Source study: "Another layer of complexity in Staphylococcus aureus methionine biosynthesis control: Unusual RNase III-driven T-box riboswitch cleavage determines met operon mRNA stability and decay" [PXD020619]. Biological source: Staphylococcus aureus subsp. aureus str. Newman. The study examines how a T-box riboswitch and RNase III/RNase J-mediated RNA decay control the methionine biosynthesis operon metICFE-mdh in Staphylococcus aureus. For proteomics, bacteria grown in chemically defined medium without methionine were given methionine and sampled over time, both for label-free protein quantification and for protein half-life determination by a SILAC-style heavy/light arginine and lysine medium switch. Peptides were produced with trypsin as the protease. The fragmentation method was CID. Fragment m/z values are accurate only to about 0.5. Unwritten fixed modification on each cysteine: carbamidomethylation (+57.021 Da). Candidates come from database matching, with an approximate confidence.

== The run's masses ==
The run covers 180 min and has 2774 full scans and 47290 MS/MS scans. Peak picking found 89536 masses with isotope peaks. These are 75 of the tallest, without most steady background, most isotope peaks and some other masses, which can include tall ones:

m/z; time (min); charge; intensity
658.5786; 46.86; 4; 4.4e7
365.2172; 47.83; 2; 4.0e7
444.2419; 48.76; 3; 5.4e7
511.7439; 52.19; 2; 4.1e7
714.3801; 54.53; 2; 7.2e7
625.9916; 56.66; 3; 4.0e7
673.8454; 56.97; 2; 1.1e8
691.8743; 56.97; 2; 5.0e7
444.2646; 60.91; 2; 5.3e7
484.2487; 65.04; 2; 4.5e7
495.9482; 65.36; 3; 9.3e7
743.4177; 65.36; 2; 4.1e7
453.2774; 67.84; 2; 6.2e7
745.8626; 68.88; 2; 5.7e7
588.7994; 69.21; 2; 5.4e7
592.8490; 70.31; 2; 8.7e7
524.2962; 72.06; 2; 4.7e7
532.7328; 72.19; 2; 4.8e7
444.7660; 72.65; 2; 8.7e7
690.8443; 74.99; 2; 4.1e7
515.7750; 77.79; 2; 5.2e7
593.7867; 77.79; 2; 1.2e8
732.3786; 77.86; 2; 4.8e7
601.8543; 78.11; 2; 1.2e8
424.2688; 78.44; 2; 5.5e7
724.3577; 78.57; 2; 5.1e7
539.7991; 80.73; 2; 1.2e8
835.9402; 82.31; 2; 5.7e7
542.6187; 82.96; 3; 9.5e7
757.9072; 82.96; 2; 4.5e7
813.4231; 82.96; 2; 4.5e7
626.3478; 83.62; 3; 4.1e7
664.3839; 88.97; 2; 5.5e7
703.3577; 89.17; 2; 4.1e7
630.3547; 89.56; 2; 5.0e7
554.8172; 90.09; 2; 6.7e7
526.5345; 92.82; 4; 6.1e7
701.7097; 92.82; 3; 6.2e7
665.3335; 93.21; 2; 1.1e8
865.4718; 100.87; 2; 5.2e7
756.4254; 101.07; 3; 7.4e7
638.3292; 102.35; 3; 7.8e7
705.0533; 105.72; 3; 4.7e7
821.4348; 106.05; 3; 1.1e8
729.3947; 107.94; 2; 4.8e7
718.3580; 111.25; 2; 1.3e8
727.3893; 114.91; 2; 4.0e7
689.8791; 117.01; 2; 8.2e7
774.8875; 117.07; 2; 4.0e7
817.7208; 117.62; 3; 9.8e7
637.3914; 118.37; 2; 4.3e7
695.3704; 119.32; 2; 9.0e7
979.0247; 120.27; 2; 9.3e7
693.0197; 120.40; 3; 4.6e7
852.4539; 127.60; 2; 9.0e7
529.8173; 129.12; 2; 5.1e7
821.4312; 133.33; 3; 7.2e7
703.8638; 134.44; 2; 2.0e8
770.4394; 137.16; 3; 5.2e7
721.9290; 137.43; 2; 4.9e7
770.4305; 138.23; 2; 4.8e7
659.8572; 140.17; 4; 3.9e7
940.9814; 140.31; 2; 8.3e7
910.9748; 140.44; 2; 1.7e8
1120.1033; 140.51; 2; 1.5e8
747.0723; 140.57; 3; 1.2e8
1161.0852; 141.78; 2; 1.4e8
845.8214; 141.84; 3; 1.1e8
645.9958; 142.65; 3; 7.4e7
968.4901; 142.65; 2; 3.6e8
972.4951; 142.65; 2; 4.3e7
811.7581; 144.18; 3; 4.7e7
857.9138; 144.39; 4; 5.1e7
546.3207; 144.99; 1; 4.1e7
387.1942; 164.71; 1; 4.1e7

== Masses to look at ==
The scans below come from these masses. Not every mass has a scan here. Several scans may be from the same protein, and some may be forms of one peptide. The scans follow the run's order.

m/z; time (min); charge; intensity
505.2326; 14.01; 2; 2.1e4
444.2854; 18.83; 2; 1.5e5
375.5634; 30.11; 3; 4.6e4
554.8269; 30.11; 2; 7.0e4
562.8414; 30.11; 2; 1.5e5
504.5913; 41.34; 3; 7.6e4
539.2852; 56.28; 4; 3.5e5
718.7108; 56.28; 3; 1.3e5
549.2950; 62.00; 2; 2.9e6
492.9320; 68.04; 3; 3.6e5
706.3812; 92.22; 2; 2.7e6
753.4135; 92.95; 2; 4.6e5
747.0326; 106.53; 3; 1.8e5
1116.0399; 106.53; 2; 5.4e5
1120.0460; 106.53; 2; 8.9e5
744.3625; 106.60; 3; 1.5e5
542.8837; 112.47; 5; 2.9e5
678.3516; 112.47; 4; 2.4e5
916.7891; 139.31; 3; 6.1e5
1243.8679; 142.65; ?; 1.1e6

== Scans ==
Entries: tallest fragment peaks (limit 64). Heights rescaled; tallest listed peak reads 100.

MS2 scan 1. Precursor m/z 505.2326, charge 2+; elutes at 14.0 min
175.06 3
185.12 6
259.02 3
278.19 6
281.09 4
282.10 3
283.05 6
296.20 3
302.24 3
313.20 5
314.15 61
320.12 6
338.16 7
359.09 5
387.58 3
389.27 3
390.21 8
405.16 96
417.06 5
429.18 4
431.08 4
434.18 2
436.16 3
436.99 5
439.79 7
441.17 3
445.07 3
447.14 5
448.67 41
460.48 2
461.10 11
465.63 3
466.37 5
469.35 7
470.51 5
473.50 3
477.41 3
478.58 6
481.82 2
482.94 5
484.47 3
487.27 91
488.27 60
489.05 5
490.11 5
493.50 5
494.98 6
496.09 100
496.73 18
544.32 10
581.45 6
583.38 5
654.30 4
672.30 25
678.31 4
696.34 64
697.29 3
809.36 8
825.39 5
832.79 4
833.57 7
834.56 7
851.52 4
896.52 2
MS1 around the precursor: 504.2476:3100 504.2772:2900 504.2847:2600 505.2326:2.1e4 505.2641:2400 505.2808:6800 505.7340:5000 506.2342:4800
Top candidate: ISHQDDER[Label:13C(6)15N(4)]
Confidence: 99%
Fragment matches:
  185.12 y1+
  296.20 y2-H2O+
  314.15 y2+
  320.12 b3-H2O+
  338.16 b3+
  405.16 y6++
  429.18 y3+
  448.67 y7++
  466.37 b4+
  496.09 precursor-H2O++
  544.32 y4+
  654.30 y5-H2O+
  672.30 y5+
  678.31 b6-H2O+
  696.34 b6+
  697.29 b6+ isotope
  809.36 y6+
  825.39 b7+

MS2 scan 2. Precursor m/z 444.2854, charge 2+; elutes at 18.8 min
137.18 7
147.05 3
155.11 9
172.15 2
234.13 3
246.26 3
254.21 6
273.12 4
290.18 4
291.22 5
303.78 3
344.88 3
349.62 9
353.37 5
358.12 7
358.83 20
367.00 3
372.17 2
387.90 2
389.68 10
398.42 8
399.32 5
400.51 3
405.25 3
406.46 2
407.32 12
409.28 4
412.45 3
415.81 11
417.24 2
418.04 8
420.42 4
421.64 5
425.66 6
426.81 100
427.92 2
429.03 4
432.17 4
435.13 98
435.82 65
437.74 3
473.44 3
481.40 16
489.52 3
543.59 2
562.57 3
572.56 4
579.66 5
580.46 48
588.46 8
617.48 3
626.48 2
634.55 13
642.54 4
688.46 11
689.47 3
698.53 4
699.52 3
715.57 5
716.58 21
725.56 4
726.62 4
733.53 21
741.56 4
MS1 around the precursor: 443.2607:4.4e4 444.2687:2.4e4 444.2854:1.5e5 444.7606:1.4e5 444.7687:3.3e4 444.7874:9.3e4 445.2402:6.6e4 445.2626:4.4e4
Top candidate: GNK[Label:13C(6)15N(2)]VNIVK[Label:13C(6)15N(2)]
Confidence: 99%
Fragment matches:
  137.18 y1-H2O+
  155.11 b2-NH3+ or y1+
  172.15 b2+
  254.21 y2+
  290.18 b3-H2O+
  291.22 b3-NH3+
  358.83 y6++
  407.32 b4+
  415.81 y7++
  435.13 precursor-H2O++
  481.40 y4+
  580.46 y5+
  617.48 b6-NH3+
  634.55 b6+
  715.57 b7-H2O+
  716.58 y6+
  733.53 b7+

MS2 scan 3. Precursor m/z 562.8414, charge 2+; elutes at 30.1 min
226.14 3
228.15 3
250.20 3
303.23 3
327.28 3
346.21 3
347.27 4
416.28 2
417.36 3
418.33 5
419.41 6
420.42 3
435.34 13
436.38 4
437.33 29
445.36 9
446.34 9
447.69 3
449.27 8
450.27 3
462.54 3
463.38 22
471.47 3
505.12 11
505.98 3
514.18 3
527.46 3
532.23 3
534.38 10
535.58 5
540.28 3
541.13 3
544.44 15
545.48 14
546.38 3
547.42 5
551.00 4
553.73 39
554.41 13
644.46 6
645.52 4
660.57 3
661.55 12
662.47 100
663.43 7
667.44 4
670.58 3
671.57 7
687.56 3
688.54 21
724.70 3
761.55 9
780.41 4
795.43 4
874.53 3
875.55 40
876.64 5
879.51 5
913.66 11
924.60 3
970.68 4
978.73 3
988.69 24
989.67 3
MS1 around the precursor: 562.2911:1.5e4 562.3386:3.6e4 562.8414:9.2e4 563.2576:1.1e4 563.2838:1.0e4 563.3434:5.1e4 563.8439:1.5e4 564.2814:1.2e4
Top candidate: K[Label:13C(6)15N(2)]INVPQPQGK[Label:13C(6)15N(2)]
Confidence: 99%
Fragment matches:
  250.20 b2+
  347.27 b3-NH3+
  419.41 y4-H2O+
  435.34 a4+
  437.33 y4+
  445.36 b4-H2O+
  446.34 b4-NH3+
  463.38 b4+
  547.42 y5-H2O+
  553.73 precursor-H2O++
  644.46 y6-H2O+
  660.57 a6+
  662.47 y6+
  663.43 y6+ isotope
  670.58 b6-H2O+
  671.57 b6-NH3+
  688.54 b6+
  761.55 y7+
  875.55 y8+
  876.64 y8+ isotope
  913.66 b8+
  970.68 b9+
  988.69 y9+
  989.67 y9+ isotope

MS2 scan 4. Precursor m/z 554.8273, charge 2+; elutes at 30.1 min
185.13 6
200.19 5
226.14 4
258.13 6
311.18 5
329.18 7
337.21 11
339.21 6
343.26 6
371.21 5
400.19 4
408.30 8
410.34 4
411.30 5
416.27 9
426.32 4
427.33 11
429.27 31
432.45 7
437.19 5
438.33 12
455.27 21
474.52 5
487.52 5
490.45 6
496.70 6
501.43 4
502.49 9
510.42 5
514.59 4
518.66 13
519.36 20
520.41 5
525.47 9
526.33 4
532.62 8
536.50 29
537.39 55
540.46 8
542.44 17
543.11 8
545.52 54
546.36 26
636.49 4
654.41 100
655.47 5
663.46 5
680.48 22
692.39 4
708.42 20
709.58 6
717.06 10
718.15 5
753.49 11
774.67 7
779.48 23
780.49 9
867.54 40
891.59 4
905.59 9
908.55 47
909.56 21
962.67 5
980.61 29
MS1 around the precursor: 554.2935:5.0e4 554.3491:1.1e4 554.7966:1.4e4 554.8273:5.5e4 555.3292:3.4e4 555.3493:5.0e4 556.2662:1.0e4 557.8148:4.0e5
Top candidate: KINVPQPQGK
Confidence: 99%
Fragment matches:
  339.21 b3-NH3+
  411.30 y4-H2O+
  427.33 a4+
  429.27 y4+
  438.33 b4-NH3+
  455.27 b4+
  545.52 precursor-H2O++
  654.41 y6+
  655.47 y6+ isotope
  663.46 b6-NH3+
  680.48 b6+
  753.49 y7+
  867.54 y8+
  905.59 b8+
  962.67 b9+
  980.61 y9+

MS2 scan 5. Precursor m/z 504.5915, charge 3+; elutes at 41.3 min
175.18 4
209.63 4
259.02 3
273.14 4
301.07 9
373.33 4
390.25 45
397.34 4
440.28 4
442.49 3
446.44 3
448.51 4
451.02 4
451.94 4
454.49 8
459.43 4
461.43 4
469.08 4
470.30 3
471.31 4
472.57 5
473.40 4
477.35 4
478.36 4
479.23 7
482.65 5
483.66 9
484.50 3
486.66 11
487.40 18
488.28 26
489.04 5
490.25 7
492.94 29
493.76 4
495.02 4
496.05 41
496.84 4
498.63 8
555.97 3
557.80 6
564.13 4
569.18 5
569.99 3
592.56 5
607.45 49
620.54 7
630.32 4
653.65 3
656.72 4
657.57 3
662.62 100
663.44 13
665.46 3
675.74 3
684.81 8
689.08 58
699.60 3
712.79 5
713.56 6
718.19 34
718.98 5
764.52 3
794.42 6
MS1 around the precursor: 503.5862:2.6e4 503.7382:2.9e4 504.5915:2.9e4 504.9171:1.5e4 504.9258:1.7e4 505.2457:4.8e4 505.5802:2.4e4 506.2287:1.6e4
Top candidate: unidentified

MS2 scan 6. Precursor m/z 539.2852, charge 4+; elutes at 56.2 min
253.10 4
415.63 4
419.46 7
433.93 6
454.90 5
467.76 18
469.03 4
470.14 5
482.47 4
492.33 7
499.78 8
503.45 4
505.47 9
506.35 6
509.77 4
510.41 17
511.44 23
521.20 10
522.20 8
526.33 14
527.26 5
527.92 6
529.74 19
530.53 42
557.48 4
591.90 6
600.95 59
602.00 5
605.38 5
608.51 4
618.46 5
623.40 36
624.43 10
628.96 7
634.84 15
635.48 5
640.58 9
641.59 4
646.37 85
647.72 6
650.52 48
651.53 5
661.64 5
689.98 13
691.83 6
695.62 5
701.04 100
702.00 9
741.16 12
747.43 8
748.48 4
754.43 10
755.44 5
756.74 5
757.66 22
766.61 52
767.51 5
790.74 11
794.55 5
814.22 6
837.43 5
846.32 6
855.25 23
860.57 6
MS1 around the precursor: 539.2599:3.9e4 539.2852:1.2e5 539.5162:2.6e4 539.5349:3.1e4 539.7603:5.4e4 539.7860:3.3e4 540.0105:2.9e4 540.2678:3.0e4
Top candidate: DHGTVLMTVSDK[Label:13C(6)15N(2)]DK[Label:13C(6)15N(2)]EEVVK[Label:13C(6)15N(2)]
Confidence: 99%
Fragment matches:
  253.10 b2+
  467.76 y12+++
  482.47 y4+
  499.78 y8++
  510.41 b5+
  511.44 y13+++
  521.20 b10++
  557.48 y9++
  600.95 y10++
  605.38 b6-H2O+
  623.40 b6+
  624.43 b6+ isotope
  650.52 y11++
  701.04 y12++
  747.43 y6+
  748.48 y6+ isotope
  754.43 b7+
  755.44 b7+ isotope
  757.66 y13-H2O++
  766.61 y13++

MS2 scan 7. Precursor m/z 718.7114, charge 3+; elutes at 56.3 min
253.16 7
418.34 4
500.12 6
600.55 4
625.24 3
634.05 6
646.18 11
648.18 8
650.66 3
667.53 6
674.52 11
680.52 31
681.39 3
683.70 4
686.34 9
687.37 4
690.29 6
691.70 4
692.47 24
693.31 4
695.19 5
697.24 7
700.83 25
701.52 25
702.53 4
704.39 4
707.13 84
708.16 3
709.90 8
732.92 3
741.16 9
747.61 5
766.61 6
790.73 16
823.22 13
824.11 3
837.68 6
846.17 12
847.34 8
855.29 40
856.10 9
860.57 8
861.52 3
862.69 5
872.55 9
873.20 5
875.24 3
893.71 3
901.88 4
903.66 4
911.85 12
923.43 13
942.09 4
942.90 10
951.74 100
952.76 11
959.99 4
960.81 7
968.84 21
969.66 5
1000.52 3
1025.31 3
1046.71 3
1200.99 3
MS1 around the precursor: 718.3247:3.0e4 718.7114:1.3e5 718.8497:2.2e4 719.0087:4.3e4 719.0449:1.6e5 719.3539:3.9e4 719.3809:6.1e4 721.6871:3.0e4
The same neutral mass as scan 6, in a different charge state and at about the same time. Shared peaks include scan 6's b2+, y6+, y11++, y12++ and y13++.
Top candidate: DHGTVLMTVSDK[Label:13C(6)15N(2)]DK[Label:13C(6)15N(2)]EEVVK[Label:13C(6)15N(2)]
Confidence: 99%
Fragment matches:
  253.16 b2+
  650.66 y11++
  674.52 y18-H2O+++
  680.52 y18+++
  700.83 y12++
  704.39 b13++
  747.61 y6+
  766.61 y13++
  823.22 y14++
  855.29 b8+
  856.10 b8+ isotope
  872.55 y15++
  923.43 y16++
  951.74 y17++
  1000.52 b18++

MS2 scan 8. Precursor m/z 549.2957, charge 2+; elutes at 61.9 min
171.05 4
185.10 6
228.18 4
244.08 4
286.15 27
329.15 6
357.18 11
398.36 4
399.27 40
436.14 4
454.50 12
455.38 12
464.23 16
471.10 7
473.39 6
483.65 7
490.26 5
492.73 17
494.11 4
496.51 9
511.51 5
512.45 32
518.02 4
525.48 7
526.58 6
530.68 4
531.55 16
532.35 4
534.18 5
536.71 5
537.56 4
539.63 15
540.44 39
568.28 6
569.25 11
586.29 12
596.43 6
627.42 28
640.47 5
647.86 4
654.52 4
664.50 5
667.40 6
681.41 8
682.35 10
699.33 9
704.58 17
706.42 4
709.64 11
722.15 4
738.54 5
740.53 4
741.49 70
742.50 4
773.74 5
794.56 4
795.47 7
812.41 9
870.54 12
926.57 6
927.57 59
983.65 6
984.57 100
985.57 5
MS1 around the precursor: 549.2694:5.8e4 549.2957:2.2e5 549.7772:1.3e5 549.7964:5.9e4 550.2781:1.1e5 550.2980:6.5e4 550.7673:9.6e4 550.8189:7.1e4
Top candidate: IGGENDLLTR[Label:13C(6)15N(4)]
Confidence: 99%
Fragment matches:
  185.10 y1+
  228.18 b3+
  286.15 y2+
  329.15 a4+
  357.18 b4+
  399.27 y3+
  455.38 y8-H2O++
  464.23 y8++
  492.73 y9++
  512.45 y4+
  540.44 precursor-H2O++
  568.28 b6-H2O+
  569.25 b6-NH3+
  586.29 b6+
  627.42 y5+
  681.41 b7-H2O+
  682.35 b7-NH3+
  699.33 b7+
  741.49 y6+
  742.50 y6+ isotope
  795.47 b8-NH3+
  812.41 b8+
  870.54 y7+
  927.57 y8+
  984.57 y9+
  985.57 y9+ isotope

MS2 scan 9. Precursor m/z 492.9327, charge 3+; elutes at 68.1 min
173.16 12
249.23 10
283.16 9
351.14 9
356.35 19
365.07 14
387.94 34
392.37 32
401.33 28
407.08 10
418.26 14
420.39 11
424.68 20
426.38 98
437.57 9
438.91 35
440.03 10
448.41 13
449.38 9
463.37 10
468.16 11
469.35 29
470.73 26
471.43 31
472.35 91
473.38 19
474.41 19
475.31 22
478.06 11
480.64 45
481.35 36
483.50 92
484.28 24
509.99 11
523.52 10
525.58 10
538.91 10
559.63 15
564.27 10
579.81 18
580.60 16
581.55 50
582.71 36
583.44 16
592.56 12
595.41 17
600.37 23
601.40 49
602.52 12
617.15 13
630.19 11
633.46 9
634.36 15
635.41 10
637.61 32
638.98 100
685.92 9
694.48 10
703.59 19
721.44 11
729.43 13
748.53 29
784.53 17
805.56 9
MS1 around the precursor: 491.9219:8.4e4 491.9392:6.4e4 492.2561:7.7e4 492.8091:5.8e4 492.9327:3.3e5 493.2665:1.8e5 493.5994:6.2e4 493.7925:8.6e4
Top candidate: AEDRKEFEALLR
Confidence: 99%
Fragment matches:
  173.16 a2+
  387.94 y9+++
  401.33 y3+
  426.38 y10+++
  438.91 b7++
  472.35 y4+
  473.38 y4+ isotope
  538.91 b9++
  581.55 y9++
  583.44 y5-H2O+
  595.41 b10++
  600.37 b5+
  601.40 y5+
  602.52 y5+ isotope
  638.98 y10++
  703.59 y11++
  729.43 b6+
  748.53 y6+

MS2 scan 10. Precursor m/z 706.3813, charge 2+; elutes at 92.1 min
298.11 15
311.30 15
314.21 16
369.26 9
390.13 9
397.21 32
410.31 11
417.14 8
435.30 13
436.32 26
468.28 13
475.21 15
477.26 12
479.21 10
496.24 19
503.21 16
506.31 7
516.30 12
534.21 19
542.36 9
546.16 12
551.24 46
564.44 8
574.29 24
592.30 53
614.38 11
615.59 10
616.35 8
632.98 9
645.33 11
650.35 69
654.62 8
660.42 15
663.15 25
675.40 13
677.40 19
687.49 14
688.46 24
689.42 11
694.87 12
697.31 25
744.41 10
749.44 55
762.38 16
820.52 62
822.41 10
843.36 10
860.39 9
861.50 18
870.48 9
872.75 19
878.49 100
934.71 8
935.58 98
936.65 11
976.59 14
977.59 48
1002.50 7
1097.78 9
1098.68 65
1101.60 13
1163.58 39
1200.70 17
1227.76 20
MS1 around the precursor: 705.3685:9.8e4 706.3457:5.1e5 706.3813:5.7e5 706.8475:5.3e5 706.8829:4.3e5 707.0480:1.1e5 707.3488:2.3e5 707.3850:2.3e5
Top candidate: LAEYDIPAEVVGK[Label:13C(6)15N(2)]
Confidence: 99%
Fragment matches:
  311.30 y3+
  314.21 b3+
  410.31 y4+
  468.28 y9++
  477.26 b4+
  564.44 a5+
  574.29 b5-H2O+
  592.30 b5+
  614.38 y11++
  677.40 a6+
  697.31 precursor-H2O++
  820.52 y8+
  935.58 y9+
  936.65 y9+ isotope
  1002.50 b9+
  1098.68 y10+
  1101.60 b10+
  1200.70 b11+
  1227.76 y11+

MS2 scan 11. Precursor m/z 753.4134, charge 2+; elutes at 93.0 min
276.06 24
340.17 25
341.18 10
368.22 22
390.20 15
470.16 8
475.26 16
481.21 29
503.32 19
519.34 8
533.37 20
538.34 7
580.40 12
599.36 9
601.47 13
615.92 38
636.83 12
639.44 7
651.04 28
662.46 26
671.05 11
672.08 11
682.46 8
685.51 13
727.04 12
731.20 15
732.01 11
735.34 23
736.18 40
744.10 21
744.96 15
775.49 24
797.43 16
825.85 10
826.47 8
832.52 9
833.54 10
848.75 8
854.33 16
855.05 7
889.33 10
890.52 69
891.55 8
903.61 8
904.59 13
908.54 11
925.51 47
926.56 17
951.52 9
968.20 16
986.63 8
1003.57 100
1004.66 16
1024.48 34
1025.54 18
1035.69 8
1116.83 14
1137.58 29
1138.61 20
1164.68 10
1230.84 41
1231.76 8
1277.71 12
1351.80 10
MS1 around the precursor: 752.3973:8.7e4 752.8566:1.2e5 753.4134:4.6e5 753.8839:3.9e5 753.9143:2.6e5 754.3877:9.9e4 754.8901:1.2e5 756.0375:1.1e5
Top candidate: FQNIIDIEHQLK[Label:13C(6)15N(2)]
Confidence: 99%
Fragment matches:
  276.06 b2+
  390.20 b3+
  475.26 a4+
  503.32 b4+
  533.37 y4+
  599.36 b5-NH3+
  615.92 y10++
  662.46 y5+
  775.49 y6+
  826.47 b7-H2O+
  890.52 y7+
  891.55 y7+ isotope
  1003.57 y8+
  1004.66 y8+ isotope
  1230.84 y10+
  1231.76 y10+ isotope
  1351.80 b11+

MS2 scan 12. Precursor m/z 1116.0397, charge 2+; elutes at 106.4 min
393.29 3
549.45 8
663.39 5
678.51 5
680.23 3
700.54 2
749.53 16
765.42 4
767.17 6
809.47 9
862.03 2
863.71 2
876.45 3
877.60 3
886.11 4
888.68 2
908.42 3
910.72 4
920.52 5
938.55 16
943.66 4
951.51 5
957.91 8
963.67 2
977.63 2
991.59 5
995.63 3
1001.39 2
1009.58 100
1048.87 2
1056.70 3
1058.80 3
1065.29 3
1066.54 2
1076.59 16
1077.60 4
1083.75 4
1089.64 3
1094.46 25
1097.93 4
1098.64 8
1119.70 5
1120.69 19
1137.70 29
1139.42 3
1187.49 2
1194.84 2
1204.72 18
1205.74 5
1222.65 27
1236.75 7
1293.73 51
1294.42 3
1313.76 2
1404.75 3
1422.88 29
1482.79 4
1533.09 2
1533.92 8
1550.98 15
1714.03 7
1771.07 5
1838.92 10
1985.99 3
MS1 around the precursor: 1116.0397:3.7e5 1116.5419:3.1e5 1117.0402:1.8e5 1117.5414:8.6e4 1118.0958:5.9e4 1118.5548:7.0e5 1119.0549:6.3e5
Top candidate: LTDMGYQEGVQPYAEGVFVK
Confidence: 99%
Fragment matches:
  393.29 y3+
  549.45 y5+
  663.39 b6-H2O+
  678.51 y6+
  749.53 y7+
  809.47 b7+
  886.11 y16++
  920.52 b8-H2O+
  938.55 b8+
  951.51 y17++
  977.63 b9-H2O+
  991.59 y9-H2O+
  995.63 b9+
  1009.58 y9+
  1076.59 b10-H2O+
  1094.46 b10+
  1119.70 y10-H2O+
  1120.69 y10-NH3+
  1137.70 y10+
  1204.72 b11-H2O+
  1222.65 b11+
  1236.75 y11+
  1293.73 y12+
  1404.75 y13-H2O+
  1422.88 y13+
  1482.79 b13+
  1533.92 y14-NH3+
  1550.98 y14+
  1714.03 y15+
  1771.07 y16+
  1838.92 b17+
  1985.99 b18+

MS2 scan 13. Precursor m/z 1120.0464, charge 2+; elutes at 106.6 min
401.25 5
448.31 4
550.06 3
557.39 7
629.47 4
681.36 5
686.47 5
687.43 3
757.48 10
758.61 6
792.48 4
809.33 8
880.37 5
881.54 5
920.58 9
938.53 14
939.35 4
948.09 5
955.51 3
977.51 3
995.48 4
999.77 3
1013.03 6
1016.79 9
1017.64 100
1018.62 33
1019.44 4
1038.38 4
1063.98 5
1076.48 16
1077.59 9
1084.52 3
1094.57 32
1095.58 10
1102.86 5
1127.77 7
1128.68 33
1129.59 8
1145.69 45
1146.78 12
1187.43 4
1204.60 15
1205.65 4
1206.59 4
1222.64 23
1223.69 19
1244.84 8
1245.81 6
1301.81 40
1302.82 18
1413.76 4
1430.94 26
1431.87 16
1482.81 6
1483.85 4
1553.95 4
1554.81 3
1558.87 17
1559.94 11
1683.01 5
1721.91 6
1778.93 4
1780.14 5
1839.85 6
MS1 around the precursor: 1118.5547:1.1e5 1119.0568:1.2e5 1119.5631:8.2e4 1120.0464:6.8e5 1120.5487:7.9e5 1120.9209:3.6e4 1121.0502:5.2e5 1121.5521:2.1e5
Against scan 12, this peptide measures about 8.01 Da heavier. The peaks in common include that scan's b7+, b8+, b9+, b10+, b11+ and b13+. Shifted by that mass: that scan's y3+ to 401.25, y5+ to 557.39, y6+ to 686.47, y7+ to 757.48, y9+ to 1017.64.
Top candidate: LTDMGYQEGVQPYAEGVFVK[Label:13C(6)15N(2)]
Confidence: 99%
Fragment matches:
  401.25 y3+
  557.39 y5+
  681.36 b6+
  686.47 y6+
  757.48 y7+
  758.61 y7+ isotope
  792.48 b7-NH3+
  809.33 b7+
  920.58 y8+
  938.53 b8+
  939.35 b8+ isotope
  955.51 y17++
  977.51 b9-H2O+
  995.48 b9+
  999.77 y9-H2O+
  1013.03 y18++
  1017.64 y9+
  1018.62 y9+ isotope
  1076.48 b10-H2O+
  1094.57 b10+
  1095.58 b10+ isotope
  1127.77 y10-H2O+
  1128.68 y10-NH3+
  1129.59 y10-NH3+ isotope
  1145.69 y10+
  1146.78 y10+ isotope
  1204.60 b11-H2O+
  1222.64 b11+
  1223.69 b11+ isotope
  1244.84 y11+
  1245.81 y11+ isotope
  1301.81 y12+
  1302.82 y12+ isotope
  1413.76 y13-NH3+
  1430.94 y13+
  1431.87 y13+ isotope
  1482.81 b13+
  1483.85 b13+ isotope
  1558.87 y14+
  1559.94 y14+ isotope
  1778.93 y16+

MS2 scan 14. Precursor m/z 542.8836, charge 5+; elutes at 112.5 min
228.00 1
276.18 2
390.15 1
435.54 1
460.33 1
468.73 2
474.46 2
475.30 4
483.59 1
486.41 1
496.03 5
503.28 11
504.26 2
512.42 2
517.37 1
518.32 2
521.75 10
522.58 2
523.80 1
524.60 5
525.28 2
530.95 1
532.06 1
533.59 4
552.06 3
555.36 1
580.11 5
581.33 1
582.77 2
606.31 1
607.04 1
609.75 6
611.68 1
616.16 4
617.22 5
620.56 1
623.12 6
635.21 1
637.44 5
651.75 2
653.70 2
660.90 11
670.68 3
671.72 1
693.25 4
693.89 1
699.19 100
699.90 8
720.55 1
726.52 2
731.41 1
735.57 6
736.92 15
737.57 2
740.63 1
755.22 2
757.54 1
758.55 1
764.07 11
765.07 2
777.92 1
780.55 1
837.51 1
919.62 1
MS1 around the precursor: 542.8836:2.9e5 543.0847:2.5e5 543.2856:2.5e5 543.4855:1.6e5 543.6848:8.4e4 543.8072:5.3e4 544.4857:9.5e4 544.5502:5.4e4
Top candidate: FQNIIDIEHQLKEHQGDLEYLK
Confidence: 99%
Fragment matches:
  503.28 b4+
  504.26 b4+ isotope
  552.06 y4+
  580.11 y14+++
  616.16 b5+
  623.12 y15+++
  660.90 y16+++
  699.19 y17+++
  736.92 y12++ or y18+++

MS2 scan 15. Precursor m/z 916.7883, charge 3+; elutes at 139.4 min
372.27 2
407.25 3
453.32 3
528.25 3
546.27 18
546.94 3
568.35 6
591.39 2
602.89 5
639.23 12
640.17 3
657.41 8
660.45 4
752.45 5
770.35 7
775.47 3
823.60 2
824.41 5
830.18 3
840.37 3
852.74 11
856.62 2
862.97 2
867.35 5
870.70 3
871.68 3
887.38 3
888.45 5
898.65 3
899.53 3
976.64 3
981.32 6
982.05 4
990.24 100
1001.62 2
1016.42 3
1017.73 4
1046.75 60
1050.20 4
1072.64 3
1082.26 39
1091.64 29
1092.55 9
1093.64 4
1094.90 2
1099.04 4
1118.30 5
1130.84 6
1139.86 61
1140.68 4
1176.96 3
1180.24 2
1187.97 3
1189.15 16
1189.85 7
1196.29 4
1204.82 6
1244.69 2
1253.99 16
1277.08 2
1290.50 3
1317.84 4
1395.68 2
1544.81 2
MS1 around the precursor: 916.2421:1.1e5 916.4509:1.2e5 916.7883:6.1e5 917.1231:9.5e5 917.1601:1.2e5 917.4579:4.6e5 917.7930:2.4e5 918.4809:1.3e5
Top candidate: EIEVDAICDGETVIIPGIMEHIER[Label:13C(6)15N(4)]
Confidence: 99%
Fragment matches:
  372.27 b3+
  453.32 b4-H2O+
  546.27 y9++ or y4-H2O+
  568.35 b5-H2O+
  639.23 b6-H2O+
  640.17 b6-H2O+ isotope
  657.41 b6+
  752.45 b7-H2O+
  770.35 b7+
  852.74 y15++
  976.64 y8-H2O+
  990.24 y17++
  1046.75 y18++
  1082.26 y19++
  1091.64 y9+
  1092.55 y9+ isotope
  1139.86 y20++
  1189.15 y21++
  1204.82 y10+
  1253.99 y22++
  1317.84 y11+
  1544.81 b14+

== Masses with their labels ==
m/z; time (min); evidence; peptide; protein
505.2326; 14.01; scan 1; ISHQDDER[Label:13C(6)15N(4)]; carB
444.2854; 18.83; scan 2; GNK[Label:13C(6)15N(2)]VNIVK[Label:13C(6)15N(2)]; pdhD
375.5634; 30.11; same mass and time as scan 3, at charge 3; K[Label:13C(6)15N(2)]INVPQPQGK[Label:13C(6)15N(2)]; carB
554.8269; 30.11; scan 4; KINVPQPQGK; carB
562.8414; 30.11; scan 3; K[Label:13C(6)15N(2)]INVPQPQGK[Label:13C(6)15N(2)]; carB
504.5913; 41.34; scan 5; not assigned; -
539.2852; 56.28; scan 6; DHGTVLMTVSDK[Label:13C(6)15N(2)]DK[Label:13C(6)15N(2)]EEVVK[Label:13C(6)15N(2)]; carB
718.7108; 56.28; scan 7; DHGTVLMTVSDK[Label:13C(6)15N(2)]DK[Label:13C(6)15N(2)]EEVVK[Label:13C(6)15N(2)]; carB
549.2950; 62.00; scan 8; IGGENDLLTR[Label:13C(6)15N(4)]; carB
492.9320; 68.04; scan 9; AEDRKEFEALLR; carB
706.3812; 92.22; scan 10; LAEYDIPAEVVGK[Label:13C(6)15N(2)]; carB
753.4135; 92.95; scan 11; FQNIIDIEHQLK[Label:13C(6)15N(2)]; carB
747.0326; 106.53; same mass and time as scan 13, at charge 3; LTDMGYQEGVQPYAEGVFVK[Label:13C(6)15N(2)]; carB
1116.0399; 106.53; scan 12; LTDMGYQEGVQPYAEGVFVK; carB
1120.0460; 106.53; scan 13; LTDMGYQEGVQPYAEGVFVK[Label:13C(6)15N(2)]; carB
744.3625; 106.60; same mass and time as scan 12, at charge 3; LTDMGYQEGVQPYAEGVFVK; carB
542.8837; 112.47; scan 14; FQNIIDIEHQLKEHQGDLEYLK; carB
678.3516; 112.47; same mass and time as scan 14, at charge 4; FQNIIDIEHQLKEHQGDLEYLK; carB
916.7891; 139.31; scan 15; EIEVDAICDGETVIIPGIMEHIER[Label:13C(6)15N(4)]; carB
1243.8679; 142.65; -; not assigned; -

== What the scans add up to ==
- Scans 1, 3, 4, 6, 7, 8, 9, 10, 11, 12, 13, 14 and 15: 10 peptides of Carbamoyl phosphate synthase large chain (carB, A6QGA4). These scans cover residues 424-431, 462-483, 664-685, 752-775, 865-884, 934-952 and 974-996 of its 1057 residues.